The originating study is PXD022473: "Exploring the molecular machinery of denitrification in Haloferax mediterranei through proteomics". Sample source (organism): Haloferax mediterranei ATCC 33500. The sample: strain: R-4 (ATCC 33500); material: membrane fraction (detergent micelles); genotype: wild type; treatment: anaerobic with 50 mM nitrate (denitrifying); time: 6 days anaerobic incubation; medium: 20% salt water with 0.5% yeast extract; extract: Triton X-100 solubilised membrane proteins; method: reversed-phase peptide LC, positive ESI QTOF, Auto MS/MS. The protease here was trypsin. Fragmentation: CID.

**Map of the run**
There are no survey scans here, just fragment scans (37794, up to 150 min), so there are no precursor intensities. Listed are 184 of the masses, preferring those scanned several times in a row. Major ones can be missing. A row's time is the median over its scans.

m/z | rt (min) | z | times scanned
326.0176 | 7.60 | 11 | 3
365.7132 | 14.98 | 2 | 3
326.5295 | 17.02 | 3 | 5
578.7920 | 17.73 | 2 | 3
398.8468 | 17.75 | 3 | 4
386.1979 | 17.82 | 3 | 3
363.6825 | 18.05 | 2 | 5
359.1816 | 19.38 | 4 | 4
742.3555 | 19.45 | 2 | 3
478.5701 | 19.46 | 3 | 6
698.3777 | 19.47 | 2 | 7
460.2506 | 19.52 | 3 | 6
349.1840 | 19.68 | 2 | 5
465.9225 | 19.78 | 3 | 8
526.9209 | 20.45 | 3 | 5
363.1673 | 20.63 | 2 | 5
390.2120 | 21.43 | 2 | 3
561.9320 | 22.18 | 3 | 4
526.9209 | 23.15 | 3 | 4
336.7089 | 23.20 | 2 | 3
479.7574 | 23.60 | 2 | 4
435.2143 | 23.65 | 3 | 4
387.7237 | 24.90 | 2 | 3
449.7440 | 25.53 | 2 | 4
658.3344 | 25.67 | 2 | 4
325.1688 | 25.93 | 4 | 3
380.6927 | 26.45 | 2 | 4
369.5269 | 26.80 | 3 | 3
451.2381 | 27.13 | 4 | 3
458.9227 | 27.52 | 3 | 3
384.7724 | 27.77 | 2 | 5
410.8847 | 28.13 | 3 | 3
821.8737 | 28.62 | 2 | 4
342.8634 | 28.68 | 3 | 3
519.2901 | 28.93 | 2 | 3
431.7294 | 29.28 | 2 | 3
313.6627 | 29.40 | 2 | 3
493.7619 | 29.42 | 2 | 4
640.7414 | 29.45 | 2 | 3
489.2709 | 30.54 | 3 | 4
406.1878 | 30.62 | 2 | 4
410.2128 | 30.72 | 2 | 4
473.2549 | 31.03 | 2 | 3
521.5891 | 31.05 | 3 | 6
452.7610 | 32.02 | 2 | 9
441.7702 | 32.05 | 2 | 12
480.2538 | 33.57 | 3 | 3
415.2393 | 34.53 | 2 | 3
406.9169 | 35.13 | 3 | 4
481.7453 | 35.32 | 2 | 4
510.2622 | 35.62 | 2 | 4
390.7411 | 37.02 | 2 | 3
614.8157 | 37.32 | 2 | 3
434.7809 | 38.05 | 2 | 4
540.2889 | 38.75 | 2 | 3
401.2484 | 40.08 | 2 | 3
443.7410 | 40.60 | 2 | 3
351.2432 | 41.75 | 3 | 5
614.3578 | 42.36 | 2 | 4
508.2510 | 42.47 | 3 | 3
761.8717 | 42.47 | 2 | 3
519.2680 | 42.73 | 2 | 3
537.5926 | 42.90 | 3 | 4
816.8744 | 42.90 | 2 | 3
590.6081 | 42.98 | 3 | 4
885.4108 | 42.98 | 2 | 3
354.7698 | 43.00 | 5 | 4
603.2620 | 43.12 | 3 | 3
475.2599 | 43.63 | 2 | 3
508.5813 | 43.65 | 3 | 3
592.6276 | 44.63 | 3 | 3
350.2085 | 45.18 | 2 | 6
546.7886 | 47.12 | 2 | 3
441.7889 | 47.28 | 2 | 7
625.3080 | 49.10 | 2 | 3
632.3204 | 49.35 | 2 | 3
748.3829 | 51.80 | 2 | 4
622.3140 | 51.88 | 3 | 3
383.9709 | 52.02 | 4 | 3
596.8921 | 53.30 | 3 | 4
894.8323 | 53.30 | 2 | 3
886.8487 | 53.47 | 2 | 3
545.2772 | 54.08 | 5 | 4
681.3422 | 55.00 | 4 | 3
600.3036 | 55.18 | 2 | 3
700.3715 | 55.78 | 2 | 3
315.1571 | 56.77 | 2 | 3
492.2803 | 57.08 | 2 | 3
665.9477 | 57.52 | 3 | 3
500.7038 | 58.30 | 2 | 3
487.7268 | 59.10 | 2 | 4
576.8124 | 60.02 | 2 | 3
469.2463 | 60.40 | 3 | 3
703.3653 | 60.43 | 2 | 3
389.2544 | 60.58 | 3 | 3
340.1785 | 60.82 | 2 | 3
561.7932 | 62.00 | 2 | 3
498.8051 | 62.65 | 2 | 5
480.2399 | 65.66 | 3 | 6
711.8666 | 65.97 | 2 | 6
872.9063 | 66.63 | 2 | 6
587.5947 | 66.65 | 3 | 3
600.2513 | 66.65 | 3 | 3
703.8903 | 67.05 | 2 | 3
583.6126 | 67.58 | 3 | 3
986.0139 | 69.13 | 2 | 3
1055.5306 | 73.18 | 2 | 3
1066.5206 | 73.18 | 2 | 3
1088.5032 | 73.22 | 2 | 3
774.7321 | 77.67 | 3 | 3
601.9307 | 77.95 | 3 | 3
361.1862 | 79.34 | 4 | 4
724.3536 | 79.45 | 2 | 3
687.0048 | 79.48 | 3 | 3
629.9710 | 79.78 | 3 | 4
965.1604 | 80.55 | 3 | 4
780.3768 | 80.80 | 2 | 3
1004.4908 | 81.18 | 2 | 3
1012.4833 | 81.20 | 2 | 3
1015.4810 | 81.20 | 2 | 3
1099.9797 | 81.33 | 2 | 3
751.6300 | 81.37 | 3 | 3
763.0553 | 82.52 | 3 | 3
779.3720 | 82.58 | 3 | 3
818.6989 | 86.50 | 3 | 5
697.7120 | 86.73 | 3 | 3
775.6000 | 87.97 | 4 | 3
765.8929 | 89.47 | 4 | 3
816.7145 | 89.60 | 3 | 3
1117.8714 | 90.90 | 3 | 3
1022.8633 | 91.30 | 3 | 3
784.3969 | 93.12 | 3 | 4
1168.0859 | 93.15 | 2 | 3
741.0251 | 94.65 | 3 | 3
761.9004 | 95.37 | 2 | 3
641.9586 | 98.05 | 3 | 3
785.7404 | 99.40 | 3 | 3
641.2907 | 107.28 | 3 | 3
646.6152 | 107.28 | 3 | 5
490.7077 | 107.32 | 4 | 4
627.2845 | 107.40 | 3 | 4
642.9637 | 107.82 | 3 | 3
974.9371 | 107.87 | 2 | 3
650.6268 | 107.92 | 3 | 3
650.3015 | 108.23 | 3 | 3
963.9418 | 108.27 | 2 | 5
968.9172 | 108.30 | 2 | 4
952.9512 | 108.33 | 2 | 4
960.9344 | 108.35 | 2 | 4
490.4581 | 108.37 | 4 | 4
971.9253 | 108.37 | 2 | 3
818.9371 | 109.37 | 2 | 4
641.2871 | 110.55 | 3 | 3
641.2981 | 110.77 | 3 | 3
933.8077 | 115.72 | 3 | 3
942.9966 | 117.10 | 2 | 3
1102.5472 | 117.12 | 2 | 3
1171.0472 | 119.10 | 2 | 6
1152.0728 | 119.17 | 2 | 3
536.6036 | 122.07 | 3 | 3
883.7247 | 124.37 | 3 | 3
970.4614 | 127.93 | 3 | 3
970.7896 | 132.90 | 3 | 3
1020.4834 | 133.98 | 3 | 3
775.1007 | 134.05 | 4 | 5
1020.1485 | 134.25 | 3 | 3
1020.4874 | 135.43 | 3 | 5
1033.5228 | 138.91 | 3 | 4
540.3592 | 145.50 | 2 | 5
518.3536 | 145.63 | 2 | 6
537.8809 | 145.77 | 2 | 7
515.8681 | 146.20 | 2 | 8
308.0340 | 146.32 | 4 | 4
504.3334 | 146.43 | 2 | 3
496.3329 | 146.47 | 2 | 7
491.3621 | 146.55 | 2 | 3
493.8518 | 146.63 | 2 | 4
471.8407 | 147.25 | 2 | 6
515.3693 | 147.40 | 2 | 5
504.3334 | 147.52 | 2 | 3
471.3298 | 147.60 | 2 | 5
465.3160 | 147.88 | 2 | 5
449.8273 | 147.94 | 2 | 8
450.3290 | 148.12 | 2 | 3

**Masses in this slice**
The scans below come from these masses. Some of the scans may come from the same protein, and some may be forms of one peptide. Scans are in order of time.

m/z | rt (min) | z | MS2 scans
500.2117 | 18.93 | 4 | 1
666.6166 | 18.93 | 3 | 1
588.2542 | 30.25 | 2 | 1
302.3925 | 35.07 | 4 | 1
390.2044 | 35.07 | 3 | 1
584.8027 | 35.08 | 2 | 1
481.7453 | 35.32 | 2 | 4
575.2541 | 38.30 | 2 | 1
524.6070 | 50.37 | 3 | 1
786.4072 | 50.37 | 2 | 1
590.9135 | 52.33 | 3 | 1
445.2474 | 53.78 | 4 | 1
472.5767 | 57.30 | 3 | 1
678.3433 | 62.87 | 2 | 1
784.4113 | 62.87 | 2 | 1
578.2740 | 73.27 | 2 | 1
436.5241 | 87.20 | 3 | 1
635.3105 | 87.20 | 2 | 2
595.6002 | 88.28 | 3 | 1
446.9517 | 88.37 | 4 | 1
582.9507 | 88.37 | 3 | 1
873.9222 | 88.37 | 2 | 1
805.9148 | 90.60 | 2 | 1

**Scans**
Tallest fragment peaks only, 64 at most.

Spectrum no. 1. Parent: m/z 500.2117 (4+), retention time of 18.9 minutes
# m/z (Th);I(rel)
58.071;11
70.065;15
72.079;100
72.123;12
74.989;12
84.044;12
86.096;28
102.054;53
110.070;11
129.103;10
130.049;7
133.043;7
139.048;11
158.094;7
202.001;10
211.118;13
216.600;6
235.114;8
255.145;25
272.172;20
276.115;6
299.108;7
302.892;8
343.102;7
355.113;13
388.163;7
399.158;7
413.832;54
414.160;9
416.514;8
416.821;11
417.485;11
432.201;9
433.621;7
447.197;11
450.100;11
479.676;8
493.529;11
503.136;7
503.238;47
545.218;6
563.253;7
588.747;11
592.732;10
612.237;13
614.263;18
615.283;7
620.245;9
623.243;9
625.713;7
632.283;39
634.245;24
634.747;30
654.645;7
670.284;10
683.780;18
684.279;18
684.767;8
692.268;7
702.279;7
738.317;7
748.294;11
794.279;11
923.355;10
Identified fragments: 72.079 imm. V, 102.054 imm. E, 503.238 y4+, 632.283 y5+, 634.747 b10++ M+1, 86.096 imm. L/I, 255.145 y2-NH3+, 634.245 b10++, 272.172 y2+, 614.263 y5-H2O+, 684.279 b11++ M+1, 683.780 b11++, 70.065 imm. P, 84.044 imm. E-H2O, 110.070 imm. H, 748.294 b12++, 923.355 b7+, 432.201 y3+, 158.094 y1-NH3+, 388.163 b3+, 133.043 imm. C(cam), 545.218 b9-H2O++
Assignment: IC(cam)NHC(cam)THPSC(cam)VEAC(cam)PR (highly likely, 90%)
Protein: Respiratory nitrate reductase subunit beta (narH, I3R9M8)

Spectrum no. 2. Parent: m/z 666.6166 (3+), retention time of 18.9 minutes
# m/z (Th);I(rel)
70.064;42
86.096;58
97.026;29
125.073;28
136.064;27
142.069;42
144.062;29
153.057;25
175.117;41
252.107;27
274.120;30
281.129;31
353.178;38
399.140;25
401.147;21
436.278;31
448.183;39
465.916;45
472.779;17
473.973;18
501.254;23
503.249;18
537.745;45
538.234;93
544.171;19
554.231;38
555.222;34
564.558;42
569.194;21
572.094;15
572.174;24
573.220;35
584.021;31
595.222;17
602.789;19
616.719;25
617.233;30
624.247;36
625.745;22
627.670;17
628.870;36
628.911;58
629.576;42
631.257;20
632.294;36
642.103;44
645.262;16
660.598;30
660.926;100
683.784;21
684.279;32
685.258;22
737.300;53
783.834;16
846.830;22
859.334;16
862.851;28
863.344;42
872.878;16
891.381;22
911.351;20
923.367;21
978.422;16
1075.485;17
The same neutral mass as scan 1, at another charge and at about the same time. The peaks in common include that scan's b7+, b11++, y4+ and y5+.
Identified fragments: 660.926 precursor-NH3+++, 538.234 y9++, 86.096 imm. L/I, 737.300 y12++, 70.064 imm. P, 175.117 y1+, 554.231 b9++, 632.294 y5+, 684.279 b11++ M+1, 274.120 b2+, 660.598 precursor-H2O+++, 862.851 y14++, 572.174 internal C(cam)NHC(cam), 891.381 y7+, 685.258 b5+, 923.367 b7+, 683.784 b11++, 503.249 y4+, 1075.485 y9+, 978.422 y8+, 783.834 b13++
Assignment: IC(cam)NHC(cam)THPSC(cam)VEAC(cam)PR (almost certain, 99%)
Protein: Respiratory nitrate reductase subunit beta (narH, I3R9M8)

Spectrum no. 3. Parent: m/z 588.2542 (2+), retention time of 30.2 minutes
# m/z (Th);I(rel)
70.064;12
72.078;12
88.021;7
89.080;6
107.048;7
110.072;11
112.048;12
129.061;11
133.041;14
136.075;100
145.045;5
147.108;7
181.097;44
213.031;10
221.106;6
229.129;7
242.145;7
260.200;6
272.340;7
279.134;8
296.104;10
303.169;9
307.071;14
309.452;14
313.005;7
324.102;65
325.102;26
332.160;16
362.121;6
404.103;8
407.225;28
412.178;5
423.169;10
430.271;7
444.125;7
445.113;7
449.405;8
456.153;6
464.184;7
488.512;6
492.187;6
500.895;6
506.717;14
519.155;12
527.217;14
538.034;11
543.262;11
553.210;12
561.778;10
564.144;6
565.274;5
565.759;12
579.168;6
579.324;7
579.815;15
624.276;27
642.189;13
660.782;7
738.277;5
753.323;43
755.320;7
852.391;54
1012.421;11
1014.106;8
Identified fragments: 136.075 imm. Y, 324.102 b2+, 852.391 y7+, 753.323 y6+, 407.225 y3+, 624.276 y5+, 506.717 y8++, 70.064 imm. P, 1012.421 y8+, 296.104 a2+, 423.169 b3+
Assignment: YC(cam)VEGC(cam)PYK (highly likely, 90%)
Protein: Respiratory nitrate reductase subunit beta (narH, I3R9M8)

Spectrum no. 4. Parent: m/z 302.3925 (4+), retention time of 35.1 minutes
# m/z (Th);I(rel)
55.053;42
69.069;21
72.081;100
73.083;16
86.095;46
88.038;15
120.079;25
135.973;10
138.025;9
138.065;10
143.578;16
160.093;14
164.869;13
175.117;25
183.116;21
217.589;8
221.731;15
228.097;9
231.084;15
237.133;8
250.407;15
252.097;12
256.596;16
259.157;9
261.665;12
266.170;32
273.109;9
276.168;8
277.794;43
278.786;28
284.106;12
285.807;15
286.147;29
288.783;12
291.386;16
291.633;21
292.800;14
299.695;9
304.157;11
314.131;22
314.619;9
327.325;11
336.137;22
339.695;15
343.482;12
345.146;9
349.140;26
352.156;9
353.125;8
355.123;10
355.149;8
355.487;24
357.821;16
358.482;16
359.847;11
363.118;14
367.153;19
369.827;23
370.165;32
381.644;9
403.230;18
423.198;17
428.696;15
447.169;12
Identified fragments: 72.081 imm. V, 86.095 imm. L/I, 175.117 y1+, 369.827 y9+++, 336.137 y5++, 423.198 b4+, 73.083 imm. V M+1, 88.038 imm. D, 352.156 b3+, 228.097 y3++, 237.133 b2+
Assignment: VHDALDTIER, carrying a calcium ion in place of two protons (+37.947 Da) at an undetermined site (about even, 50%)
Protein: Respiratory nitrate reductase subunit beta (narH, I3R9M8), if the peptide is right

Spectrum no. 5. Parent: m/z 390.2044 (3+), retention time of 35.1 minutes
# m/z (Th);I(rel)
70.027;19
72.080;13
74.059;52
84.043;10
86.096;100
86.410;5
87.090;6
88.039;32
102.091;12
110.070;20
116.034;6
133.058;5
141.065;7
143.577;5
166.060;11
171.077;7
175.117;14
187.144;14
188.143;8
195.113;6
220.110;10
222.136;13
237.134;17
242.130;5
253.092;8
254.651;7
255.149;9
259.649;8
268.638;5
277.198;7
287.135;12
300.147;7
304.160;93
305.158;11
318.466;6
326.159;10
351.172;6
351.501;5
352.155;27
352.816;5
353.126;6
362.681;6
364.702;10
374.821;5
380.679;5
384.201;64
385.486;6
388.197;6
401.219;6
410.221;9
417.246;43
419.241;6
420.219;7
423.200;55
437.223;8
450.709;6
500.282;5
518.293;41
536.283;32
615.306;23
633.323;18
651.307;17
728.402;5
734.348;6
Identified fragments: 86.096 imm. L/I, 304.160 y2+, 384.201 precursor-H2O+++, 423.200 b4+, 74.059 imm. T, 417.246 y3+, 518.293 y4+, 536.283 b5+, 88.039 imm. D, 352.155 b3+, 615.306 y5-H2O+, 110.070 imm. H, 633.323 y5+, 237.134 b2+, 651.307 b6+, 175.117 y1+, 72.080 imm. V, 287.135 y2-NH3+, 364.702 y6-H2O++, 326.159 b6++, 84.043 imm. E-H2O, 253.092 internal HD, 259.649 y4++, 734.348 b7-H2O+, 143.577 y2-H2O++, 500.282 y4-H2O+, 728.402 y6-H2O+
Assignment: VHDALDTIER (almost certain, 99%)
Protein: Respiratory nitrate reductase subunit beta (narH, I3R9M8)

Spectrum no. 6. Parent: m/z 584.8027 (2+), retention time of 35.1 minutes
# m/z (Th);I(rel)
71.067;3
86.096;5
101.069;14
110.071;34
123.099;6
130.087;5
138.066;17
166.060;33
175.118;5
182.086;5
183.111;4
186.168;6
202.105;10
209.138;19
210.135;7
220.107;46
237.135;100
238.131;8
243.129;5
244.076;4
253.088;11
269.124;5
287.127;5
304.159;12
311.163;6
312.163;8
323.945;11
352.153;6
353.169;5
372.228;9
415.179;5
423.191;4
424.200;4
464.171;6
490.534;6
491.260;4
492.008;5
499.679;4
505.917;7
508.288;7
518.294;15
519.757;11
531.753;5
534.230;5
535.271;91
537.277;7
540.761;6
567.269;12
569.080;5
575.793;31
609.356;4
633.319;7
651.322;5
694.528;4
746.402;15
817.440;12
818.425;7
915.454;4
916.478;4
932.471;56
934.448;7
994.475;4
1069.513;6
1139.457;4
Same neutral mass as scan 5, at another charge and at about the same time. Shared peaks include that scan's b2+, b4+, b6+, y1+, y2+, y4+ and y5+.
Identified fragments: 237.135 b2+, 535.271 y9++, 932.471 y8+, 110.071 imm. H, 575.793 precursor-H2O++, 209.138 a2+, 518.294 y4+, 746.402 y6+, 817.440 y7+, 304.159 y2+, 633.319 y5+, 1069.513 y9+, 175.118 y1+, 415.179 internal DALD, 86.096 imm. L/I, 651.322 b6+, 423.191 b4+, 915.454 y8-NH3+, 994.475 b9+
Assignment: VHDALDTIER (almost certain, 99%)
Protein: Respiratory nitrate reductase subunit beta (narH, I3R9M8)

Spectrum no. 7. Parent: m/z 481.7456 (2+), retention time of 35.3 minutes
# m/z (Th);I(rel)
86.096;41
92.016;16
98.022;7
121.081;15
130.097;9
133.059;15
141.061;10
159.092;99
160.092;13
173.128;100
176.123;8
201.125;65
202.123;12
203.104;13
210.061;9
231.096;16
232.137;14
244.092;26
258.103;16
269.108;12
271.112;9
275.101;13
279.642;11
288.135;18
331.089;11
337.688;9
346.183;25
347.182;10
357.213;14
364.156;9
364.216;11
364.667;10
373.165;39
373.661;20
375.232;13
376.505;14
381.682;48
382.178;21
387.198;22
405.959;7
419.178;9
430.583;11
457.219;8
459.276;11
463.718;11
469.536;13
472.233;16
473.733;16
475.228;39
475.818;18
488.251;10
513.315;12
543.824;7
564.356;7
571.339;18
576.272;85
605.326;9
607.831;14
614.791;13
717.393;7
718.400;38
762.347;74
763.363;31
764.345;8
Identified fragments: 173.128 a2+, 159.092 imm. W, 576.272 y6+, 762.347 y7+, 201.125 b2+, 381.682 y7++, 86.096 imm. L/I, 373.165 y7-NH3++, 475.228 y5+, 244.092 internal EGG, 346.183 y4+, 387.198 b3+, 288.135 internal WT, 231.096 internal TE, 232.137 y2+, 203.104 internal TE-CO, 488.251 b4+, 457.219 y5-H2O+
Assignment: SLWTEGGGR (highly likely, 90%)
Protein: Respiratory nitrate reductase subunit beta (narH, I3R9M8)

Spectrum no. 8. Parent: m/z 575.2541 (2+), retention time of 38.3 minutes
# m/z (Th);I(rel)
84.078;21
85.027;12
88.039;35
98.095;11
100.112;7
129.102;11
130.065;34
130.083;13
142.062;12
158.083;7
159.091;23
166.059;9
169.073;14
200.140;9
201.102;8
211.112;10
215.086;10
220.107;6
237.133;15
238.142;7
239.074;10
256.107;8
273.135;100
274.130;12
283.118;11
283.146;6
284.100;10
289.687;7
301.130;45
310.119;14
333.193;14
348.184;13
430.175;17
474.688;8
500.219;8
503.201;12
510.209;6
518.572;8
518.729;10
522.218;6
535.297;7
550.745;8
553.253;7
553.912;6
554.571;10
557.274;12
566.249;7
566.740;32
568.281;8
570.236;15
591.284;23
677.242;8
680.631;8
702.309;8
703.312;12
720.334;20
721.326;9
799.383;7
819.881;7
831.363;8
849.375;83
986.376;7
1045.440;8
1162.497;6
Identified fragments: 273.135 a2+, 849.375 y8+, 301.130 b2+, 566.740 precursor-NH3++, 591.284 y6+, 159.091 imm. W, 720.334 y7+, 430.175 b3+, 333.193 y2+, 703.312 y7-NH3+, 283.118 b2-H2O+, 129.102 y1-H2O+, 831.363 y8-H2O+, 566.249 precursor-H2O++
Assignment: NWEESGGGWK (highly likely, 90%)
Protein: Respiratory nitrate reductase subunit beta (narH, I3R9M8)

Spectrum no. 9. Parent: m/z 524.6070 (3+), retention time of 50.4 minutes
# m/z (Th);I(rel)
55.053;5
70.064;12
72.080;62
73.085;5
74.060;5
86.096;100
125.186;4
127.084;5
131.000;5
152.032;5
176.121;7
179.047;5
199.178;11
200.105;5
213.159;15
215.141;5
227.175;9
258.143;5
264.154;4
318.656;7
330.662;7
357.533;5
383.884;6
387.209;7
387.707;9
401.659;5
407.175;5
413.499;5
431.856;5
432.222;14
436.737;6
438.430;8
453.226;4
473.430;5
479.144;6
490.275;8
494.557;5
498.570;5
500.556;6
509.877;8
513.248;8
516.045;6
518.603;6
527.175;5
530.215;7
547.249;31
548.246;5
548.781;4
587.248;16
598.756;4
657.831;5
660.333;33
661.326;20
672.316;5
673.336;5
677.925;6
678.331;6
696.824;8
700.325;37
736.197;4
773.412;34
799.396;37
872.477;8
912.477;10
Identified fragments: 86.096 imm. L/I, 72.080 imm. V, 700.325 b6+, 799.396 b7+, 773.412 y6+, 660.333 y5+, 547.249 y4+, 587.248 b5+, 213.159 internal IV, 432.222 y3+, 912.477 b8+, 227.175 internal LI, 872.477 y7+, 530.215 b4+, 387.209 y6++, 436.737 y7++, 518.603 precursor-H2O+++, 73.085 imm. V M+1
Assignment: REEDGIVLIDQER (almost certain, 99%)
Protein: Respiratory nitrate reductase subunit beta (narH, I3R9M8)

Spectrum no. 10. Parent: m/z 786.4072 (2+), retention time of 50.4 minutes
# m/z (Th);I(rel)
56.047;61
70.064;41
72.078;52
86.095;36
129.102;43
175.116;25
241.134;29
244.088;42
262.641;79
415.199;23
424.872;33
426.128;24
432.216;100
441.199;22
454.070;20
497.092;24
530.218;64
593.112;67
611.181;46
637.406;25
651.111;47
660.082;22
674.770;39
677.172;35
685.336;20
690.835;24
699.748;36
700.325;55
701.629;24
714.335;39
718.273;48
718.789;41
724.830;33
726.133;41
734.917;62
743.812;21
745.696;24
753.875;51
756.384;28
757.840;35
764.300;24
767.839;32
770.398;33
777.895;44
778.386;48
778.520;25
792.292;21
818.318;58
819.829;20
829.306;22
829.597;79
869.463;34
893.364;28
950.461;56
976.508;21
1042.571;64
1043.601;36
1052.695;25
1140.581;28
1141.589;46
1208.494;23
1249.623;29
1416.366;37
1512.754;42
The same neutral mass as scan 9, in a different charge state and at about the same time. The peaks in common include scan 9's b4+, b6+ and y3+.
Identified fragments: 432.216 y3+, 530.218 b4+, 1042.571 y9+, 700.325 b6+, 72.078 imm. V, 777.895 precursor-NH3++, 86.095 imm. L/I, 1140.581 b10+, 756.384 y6-NH3+, 175.116 y1+, 690.835 b12-NH3++, 415.199 b3+
Assignment: REEDGIVLIDQER (highly likely, 90%)
Protein: Respiratory nitrate reductase subunit beta (narH, I3R9M8)

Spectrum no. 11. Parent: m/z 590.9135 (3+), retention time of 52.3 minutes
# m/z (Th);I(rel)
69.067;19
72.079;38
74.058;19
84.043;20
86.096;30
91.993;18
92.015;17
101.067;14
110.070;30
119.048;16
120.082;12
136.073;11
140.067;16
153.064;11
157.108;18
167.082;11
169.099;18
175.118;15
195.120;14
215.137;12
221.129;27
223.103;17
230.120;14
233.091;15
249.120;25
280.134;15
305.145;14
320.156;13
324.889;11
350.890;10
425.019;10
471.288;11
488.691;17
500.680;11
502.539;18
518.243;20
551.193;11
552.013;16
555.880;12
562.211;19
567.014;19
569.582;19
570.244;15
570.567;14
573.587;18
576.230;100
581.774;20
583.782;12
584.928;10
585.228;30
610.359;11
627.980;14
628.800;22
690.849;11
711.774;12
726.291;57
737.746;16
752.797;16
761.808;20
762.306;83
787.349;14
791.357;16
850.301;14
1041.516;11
Identified fragments: no ion series assigned
Assignment: unassigned

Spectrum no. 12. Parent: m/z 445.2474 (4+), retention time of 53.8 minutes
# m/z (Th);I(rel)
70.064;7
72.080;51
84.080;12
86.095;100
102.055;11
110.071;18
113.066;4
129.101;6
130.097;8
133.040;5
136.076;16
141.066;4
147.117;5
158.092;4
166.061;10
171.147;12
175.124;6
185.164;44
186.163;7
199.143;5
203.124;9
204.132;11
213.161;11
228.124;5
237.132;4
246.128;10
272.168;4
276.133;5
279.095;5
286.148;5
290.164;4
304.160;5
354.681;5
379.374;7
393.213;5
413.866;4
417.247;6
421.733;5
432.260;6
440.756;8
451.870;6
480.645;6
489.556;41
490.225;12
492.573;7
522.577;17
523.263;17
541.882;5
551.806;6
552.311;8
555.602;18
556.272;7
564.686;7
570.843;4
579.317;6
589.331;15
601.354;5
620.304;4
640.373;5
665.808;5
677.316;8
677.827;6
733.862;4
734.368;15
Identified fragments: 86.095 imm. L/I, 72.080 imm. V, 185.164 a2+, 110.071 imm. H, 102.055 imm. E, 213.161 b2+, 677.316 y11++, 417.247 y3+, 286.148 y2-H2O+, 304.160 y2+, 733.862 y12++, 158.092 y1-NH3+
Assignment: IVVIDNHGQFTHLER (highly likely, 85%)
Protein: GMP synthase [glutamine-hydrolyzing] subunit A (guaAA_1, I3R283)

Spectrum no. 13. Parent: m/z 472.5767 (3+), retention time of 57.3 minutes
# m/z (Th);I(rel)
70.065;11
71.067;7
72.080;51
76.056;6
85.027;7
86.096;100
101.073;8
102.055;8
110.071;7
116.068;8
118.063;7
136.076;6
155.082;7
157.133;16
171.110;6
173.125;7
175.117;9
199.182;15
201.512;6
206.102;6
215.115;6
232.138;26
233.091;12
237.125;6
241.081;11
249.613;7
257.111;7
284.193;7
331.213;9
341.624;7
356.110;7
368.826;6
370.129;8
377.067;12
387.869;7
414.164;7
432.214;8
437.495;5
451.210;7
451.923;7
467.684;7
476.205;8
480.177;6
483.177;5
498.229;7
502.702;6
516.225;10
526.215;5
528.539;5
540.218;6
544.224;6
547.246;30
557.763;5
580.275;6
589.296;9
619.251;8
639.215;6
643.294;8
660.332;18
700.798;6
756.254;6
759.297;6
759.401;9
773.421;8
Relative to scan 9, the neutral mass is about 156.09 Da lighter. The peaks in common include that scan's y3+, y4+, y5+ and y6+. Shifted by that mass: that scan's b6+ to 544.224 (b5+ here), b7+ to 643.294 (b6+ here).
Identified fragments: 86.096 imm. L/I, 72.080 imm. V, 547.246 y4+, 660.332 y5+, 241.081 b2-H2O+, 516.225 a5+, 175.117 y1+, 643.294 b6+, 432.214 y3+, 102.055 a1+, 773.421 y6+, 356.110 b3-H2O+, 544.224 b5+, 526.215 b5-H2O+
Assignment: EEDGIVLIDQER (almost certain, 99%)
Protein: Respiratory nitrate reductase subunit beta (narH, I3R9M8)

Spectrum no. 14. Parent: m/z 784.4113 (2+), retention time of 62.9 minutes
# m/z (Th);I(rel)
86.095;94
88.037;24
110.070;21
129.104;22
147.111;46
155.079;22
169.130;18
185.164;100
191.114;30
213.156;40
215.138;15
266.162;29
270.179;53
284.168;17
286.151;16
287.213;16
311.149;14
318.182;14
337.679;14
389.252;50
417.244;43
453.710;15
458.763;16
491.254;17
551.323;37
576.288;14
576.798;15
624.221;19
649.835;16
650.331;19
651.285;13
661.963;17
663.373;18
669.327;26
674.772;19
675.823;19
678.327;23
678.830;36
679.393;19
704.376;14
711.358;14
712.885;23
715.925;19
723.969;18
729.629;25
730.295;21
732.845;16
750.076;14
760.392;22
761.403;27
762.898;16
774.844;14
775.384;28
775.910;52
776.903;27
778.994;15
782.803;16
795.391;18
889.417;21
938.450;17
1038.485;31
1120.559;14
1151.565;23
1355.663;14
Identified fragments: 185.164 a2+, 86.095 imm. L/I, 270.179 b3+, 775.910 precursor-NH3++, 389.252 a4+, 147.111 y1+, 417.244 b4+, 213.156 b2+, 551.323 y5+, 678.830 y12++ M+1, 1038.485 y9+, 266.162 y2-H2O+, 669.327 y12-H2O++, 88.037 imm. D, 678.327 y12++, 1151.565 y10+, 155.079 internal GP, 760.392 b7+, 110.070 imm. H, 889.417 b8+, 679.393 y6+, 650.331 y11++ M+1, 284.168 y2+, 649.835 y11++, 711.358 b13++, 576.288 y10++, 318.182 internal GFL, 1355.663 y12+
Assignment: LVGFLDDEQGPIHK (almost certain, 99%)
Protein: Respiratory nitrate reductase subunit beta (narH, I3R9M8)

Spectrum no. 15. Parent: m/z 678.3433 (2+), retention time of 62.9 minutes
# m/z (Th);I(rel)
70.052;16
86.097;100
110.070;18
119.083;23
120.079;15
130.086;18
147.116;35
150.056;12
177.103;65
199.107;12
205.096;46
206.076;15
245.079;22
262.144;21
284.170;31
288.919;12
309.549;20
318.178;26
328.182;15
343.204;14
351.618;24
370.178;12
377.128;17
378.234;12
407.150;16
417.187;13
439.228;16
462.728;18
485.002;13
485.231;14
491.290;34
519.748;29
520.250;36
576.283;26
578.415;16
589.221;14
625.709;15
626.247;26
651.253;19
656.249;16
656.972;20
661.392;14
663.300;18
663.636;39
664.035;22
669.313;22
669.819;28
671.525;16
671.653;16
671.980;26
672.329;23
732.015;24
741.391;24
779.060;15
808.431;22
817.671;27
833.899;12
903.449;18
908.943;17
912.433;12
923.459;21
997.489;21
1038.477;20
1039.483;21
Against scan 14, the neutral mass is about 212.14 Da lighter. Recurring here: scan 14's y1+, y2+, y9+ and y10++.
Identified fragments: 86.097 imm. L/I, 177.103 a2+, 205.096 b2+, 520.250 y9++ M+1, 147.116 y1+, 284.170 y2+, 519.748 y9++, 669.819 precursor-NH3++, 576.283 y10++, 318.178 b3+, 808.431 y7+, 669.313 precursor-H2O++, 1039.483 y9+ M+1, 923.459 y8+, 1038.477 y9+, 110.070 imm. H, 130.086 y1-NH3+, 120.079 imm. F
Assignment: GFLDDEQGPIHK (highly likely, 90%)
Protein: Respiratory nitrate reductase subunit beta (narH, I3R9M8)

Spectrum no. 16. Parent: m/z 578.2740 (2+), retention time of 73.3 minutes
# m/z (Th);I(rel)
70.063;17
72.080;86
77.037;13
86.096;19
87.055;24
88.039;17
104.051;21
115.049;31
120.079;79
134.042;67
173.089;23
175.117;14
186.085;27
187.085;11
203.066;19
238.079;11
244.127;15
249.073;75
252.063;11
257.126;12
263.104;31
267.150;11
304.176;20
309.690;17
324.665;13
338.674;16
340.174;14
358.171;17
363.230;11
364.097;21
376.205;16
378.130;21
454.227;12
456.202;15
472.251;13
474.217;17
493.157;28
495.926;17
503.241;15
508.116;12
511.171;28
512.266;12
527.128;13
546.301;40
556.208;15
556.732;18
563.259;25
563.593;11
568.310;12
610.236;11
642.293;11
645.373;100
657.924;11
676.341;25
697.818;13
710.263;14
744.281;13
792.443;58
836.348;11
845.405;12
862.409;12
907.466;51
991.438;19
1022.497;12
Identified fragments: 645.373 b5+, 72.080 imm. V, 120.079 imm. F, 249.073 y2+, 134.042 y1+, 792.443 b6+, 907.466 b7+, 546.301 b4+, 263.104 internal FD, 511.171 y4+, 493.157 y4-H2O+, 364.097 y3+, 378.130 internal FDD, 304.176 b2+, 86.096 imm. L/I, 991.438 y8-NH3+, 88.039 imm. D, 503.241 b8-NH3++, 1022.497 b8+, 610.236 y5+
Assignment: FRLEVFDDD (almost certain, 99%)
Protein: Respiratory nitrate reductase subunit beta (narH, I3R9M8)

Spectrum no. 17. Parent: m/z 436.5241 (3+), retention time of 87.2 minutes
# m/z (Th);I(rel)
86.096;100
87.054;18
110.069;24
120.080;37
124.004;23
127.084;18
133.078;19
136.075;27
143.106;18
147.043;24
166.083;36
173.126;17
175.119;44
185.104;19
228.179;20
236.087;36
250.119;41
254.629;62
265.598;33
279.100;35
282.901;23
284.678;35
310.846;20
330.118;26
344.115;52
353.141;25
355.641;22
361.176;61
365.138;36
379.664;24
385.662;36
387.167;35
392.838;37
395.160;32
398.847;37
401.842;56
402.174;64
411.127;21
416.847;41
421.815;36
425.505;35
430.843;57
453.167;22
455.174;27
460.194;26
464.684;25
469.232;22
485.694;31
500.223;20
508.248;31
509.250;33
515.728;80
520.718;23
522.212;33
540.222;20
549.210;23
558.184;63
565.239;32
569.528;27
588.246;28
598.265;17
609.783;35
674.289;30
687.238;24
Identified fragments: 86.096 imm. L/I, 515.728 y8++, 558.184 b4+, 254.629 y4++, 361.176 y3+, 430.843 precursor-NH3+++, 175.119 y1+, 250.119 a2+, 120.080 imm. F, 508.248 y4+, 588.246 y9-H2O++, 136.075 imm. Y, 687.238 b5+, 87.054 a1+
Assignment: NYLEELFGER and a calcium ion in place of two protons (+37.947 Da), position not fixed by the fragments (highly likely, 90%)
Protein: Respiratory nitrate reductase subunit beta (narH, I3R9M8)

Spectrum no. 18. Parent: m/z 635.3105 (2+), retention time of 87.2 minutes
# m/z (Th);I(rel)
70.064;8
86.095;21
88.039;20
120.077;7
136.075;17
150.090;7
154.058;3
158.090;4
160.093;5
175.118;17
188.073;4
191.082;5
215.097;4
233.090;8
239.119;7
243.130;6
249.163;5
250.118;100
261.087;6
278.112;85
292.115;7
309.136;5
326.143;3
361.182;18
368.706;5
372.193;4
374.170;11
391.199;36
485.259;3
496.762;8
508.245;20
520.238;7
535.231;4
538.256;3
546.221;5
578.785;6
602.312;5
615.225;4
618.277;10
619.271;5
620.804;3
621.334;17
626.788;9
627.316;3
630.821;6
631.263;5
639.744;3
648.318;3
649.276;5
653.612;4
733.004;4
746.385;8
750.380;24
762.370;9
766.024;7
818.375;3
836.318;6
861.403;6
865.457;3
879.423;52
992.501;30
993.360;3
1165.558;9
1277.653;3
Against scan 17, the neutral mass is about 37.94 Da lighter. The peaks in common include that scan's y1+, y3+ and y4+. Moved by the same mass, divided by the ion's charge: scan 17's b4+ to 520.238, y8++ to 496.762.
Identified fragments: 250.118 a2+, 278.112 b2+, 879.423 y7+, 391.199 b3+, 992.501 y8+, 750.380 y6+, 86.095 imm. L/I, 508.245 y4+, 361.182 y3+, 136.075 imm. Y, 621.334 y5+, 175.118 y1+, 374.170 b3-NH3+, 762.370 b6+, 626.788 precursor-NH3++, 496.762 y8++, 520.238 b4+, 261.087 b2-NH3+, 861.403 y7-H2O+, 649.276 b5+, 631.263 b5-H2O+, 158.090 y1-NH3+, 485.259 internal LEEL
Assignment: NYLEELFGER (almost certain, 99%)
Protein: Respiratory nitrate reductase subunit beta (narH, I3R9M8)

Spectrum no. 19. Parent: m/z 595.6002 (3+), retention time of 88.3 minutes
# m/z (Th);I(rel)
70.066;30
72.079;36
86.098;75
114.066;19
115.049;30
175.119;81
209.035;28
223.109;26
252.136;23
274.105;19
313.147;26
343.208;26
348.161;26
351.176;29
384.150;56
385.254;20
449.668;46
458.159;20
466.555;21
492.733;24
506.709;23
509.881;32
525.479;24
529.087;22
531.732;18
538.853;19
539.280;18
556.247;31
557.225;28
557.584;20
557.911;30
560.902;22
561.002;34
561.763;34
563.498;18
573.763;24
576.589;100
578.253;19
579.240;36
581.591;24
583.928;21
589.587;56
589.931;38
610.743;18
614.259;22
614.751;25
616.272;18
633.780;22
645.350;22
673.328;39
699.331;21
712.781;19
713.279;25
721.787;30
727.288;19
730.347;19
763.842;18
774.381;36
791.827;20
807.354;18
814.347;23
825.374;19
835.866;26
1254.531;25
Identified fragments: 576.589 y16+++, 175.119 y1+, 86.098 imm. L/I, 589.587 precursor-H2O+++, 673.328 y6+, 589.931 precursor-NH3+++, 774.381 y7+, 115.049 b2+, 70.066 imm. P, 835.866 y15++, 343.208 y3+, 313.147 internal TNP, 633.780 y11-H2O++, 699.331 y12++, 557.584 y15+++, 274.105 internal GSE, 807.354 y14++, 763.842 y13++
Assignment: GGGSELLDMLTDTNPAR and a calcium ion in place of two protons (+37.947 Da), position not fixed by the fragments (highly likely, 90%)
Protein: Respiratory nitrate reductase subunit beta (narH, I3R9M8)

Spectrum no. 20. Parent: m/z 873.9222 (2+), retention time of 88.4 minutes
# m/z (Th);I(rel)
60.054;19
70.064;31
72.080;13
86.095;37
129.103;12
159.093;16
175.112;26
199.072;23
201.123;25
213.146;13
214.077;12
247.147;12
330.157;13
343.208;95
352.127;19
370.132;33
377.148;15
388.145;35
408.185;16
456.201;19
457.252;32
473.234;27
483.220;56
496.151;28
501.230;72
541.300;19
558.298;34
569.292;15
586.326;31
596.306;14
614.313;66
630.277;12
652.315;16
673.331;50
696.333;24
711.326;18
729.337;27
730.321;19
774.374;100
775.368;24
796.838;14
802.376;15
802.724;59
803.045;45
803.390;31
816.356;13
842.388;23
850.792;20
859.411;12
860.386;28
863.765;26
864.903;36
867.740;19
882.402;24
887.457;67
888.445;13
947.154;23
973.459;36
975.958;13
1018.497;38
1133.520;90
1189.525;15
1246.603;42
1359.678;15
Relative to scan 19, the neutral mass is about 37.95 Da lighter. Shared peaks include that scan's y3+, y6+ and y7+.
Identified fragments: 774.374 y7+, 343.208 y3+, 1133.520 y10+, 501.230 b6+, 887.457 y8+, 614.313 b7+, 483.220 b6-H2O+, 673.331 y6+, 1246.603 y11+, 1018.497 y9+, 86.095 imm. L/I, 973.459 b10+, 864.903 precursor-H2O++, 388.145 b5+, 558.298 y5+, 370.132 b5-H2O+, 457.252 y4+, 70.064 imm. P, 860.386 b9+, 473.234 a6+, 729.337 b8+, 711.326 b8-H2O+, 1359.678 y12+, 1189.525 b12+, 596.306 b7-H2O+
Assignment: GGGSELLDMLTDTNPAR (almost certain, 99%)
Protein: Respiratory nitrate reductase subunit beta (narH, I3R9M8)

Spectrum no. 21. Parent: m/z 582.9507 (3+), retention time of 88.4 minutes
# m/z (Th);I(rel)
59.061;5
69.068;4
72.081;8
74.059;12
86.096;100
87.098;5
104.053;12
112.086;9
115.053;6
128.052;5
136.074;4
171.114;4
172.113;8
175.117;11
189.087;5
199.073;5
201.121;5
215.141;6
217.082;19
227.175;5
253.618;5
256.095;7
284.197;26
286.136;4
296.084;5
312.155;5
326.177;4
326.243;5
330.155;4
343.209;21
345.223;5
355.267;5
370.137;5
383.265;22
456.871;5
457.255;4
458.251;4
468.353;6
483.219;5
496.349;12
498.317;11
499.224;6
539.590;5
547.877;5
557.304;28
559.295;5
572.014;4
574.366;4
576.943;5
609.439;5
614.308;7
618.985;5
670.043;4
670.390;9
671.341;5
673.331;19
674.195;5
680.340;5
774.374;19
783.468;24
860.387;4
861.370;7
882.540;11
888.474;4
Same neutral mass as scan 20, at another charge and at about the same time. Shared peaks include scan 20's b7+, b9+, y3+, y4+, y6+ and y7+.
Identified fragments: 86.096 imm. L/I, 343.209 y3+, 774.374 y7+, 673.331 y6+, 74.059 imm. T, 104.053 imm. M, 175.117 y1+, 112.086 imm. R-NH3, 614.308 b7+, 483.219 b6-H2O+, 370.137 b5-H2O+, 576.943 precursor-H2O+++, 87.098 imm. L/I M+1, 671.341 y12-H2O++, 680.340 y12++, 457.255 y4+, 860.387 b9+, 326.177 y3-NH3+
Assignment: GGGSELLDMLTDTNPAR (almost certain, 99%)
Protein: Respiratory nitrate reductase subunit beta (narH, I3R9M8)

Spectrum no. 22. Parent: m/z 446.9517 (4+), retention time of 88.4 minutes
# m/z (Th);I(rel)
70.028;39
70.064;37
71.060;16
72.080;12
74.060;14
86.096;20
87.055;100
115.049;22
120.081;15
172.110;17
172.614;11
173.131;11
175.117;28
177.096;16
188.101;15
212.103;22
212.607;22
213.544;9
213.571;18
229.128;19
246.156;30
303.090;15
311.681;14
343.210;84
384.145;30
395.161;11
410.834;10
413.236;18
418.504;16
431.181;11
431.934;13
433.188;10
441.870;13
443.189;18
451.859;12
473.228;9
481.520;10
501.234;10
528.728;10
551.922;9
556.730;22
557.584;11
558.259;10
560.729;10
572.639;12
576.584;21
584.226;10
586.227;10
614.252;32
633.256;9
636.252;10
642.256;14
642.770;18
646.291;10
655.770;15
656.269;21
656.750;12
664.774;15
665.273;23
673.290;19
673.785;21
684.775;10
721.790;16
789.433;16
Identified fragments: 87.055 a2+, 343.210 y3+, 70.064 imm. P, 246.156 y2+, 175.117 y1+, 115.049 b2+, 86.096 imm. L/I, 229.128 y4++, 642.770 y11++, 172.110 y3++, 74.060 imm. T, 501.234 b6+
Assignment: GGGSELLDMLTDTNPAR plus a calcium ion in place of two protons (+37.947 Da), site not determined (about even, 40%)
Protein: Respiratory nitrate reductase subunit beta (narH, I3R9M8), if the peptide is right

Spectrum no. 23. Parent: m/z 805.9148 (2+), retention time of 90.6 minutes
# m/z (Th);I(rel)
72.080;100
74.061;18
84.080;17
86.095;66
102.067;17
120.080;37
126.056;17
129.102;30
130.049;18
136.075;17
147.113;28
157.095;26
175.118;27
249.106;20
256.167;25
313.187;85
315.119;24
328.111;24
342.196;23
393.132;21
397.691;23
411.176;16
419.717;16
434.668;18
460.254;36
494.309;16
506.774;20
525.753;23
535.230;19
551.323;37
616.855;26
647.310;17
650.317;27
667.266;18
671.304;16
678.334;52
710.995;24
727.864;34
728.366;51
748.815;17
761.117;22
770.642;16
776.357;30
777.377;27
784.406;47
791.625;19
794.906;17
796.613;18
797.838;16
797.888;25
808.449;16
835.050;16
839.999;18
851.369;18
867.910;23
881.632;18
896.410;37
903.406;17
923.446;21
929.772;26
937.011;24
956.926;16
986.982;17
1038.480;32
Against scan 14, this peptide measures about 43.01 Da heavier. The peaks in common include that scan's y1+, y5+, y9+ and y12++. Shifted by that mass: that scan's b2+ to 256.167, b3+ to 313.187, b4+ to 460.254.
Identified fragments: 72.080 imm. V, 313.187 b3+, 86.095 imm. L/I, 678.334 y12++, 728.366 y13++ M+1, 120.080 imm. F, 551.323 y5+, 460.254 b4+, 727.864 y13++, 1038.480 y9+, 129.102 a1+, 147.113 y1+, 157.095 b1+, 256.167 b2+, 923.446 y8+, 84.080 imm. K-NH3, 494.309 y4+
Assignment: (carb)-LVGFLDDEQGPIHK (highly likely, 90%)
Protein: Respiratory nitrate reductase subunit beta (narH, I3R9M8)

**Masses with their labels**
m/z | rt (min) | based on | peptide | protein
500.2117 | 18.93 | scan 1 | IC(cam)NHC(cam)THPSC(cam)VEAC(cam)PR | narH
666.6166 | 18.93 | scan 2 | IC(cam)NHC(cam)THPSC(cam)VEAC(cam)PR | narH
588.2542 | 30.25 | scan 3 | YC(cam)VEGC(cam)PYK | narH
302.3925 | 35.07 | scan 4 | VHDALDTIER, carrying a calcium ion in place of two protons (+37.947 Da) at an undetermined site (only a guess) | narH, if the peptide is right
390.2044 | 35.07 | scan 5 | VHDALDTIER | narH
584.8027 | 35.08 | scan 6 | VHDALDTIER | narH
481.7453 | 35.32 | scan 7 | SLWTEGGGR | narH
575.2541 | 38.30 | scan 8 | NWEESGGGWK | narH
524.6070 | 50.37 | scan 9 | REEDGIVLIDQER | narH
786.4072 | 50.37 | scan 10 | REEDGIVLIDQER | narH
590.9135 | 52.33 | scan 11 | unknown | -
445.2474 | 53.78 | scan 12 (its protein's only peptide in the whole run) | IVVIDNHGQFTHLER | GMP synthase [glutamine-hydrolyzing] subunit A (I3R283) (rests on one peptide)
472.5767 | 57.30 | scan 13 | EEDGIVLIDQER | narH
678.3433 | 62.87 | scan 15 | GFLDDEQGPIHK | narH
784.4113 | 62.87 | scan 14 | LVGFLDDEQGPIHK | narH
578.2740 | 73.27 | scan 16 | FRLEVFDDD | narH
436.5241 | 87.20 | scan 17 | NYLEELFGER + a calcium ion in place of two protons (+37.947 Da) (site open) | narH
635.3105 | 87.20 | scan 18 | NYLEELFGER | narH
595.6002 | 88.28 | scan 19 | GGGSELLDMLTDTNPAR with a calcium ion in place of two protons (+37.947 Da); the site is not settled | narH
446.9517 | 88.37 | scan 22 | GGGSELLDMLTDTNPAR plus a calcium ion in place of two protons (+37.947 Da), site not determined (only a guess) | narH, if the peptide is right
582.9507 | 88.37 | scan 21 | GGGSELLDMLTDTNPAR | narH
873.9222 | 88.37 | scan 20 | GGGSELLDMLTDTNPAR | narH
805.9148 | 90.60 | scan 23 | (carb)-LVGFLDDEQGPIHK | narH

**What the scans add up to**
- Scans 1, 2, 3, 5, 6, 7, 8, 9, 10, 13, 14, 15, 16, 17, 18, 19, 20, 21 and 23: 12 peptides of Respiratory nitrate reductase subunit beta (narH, I3R9M8). These scans cover residues 41-49, 68-77, 147-162, 168-180, 186-194, 239-252, 299-318, 326-342 and 344-352 of its 352 residues. Scans 4 and 22 may belong here too.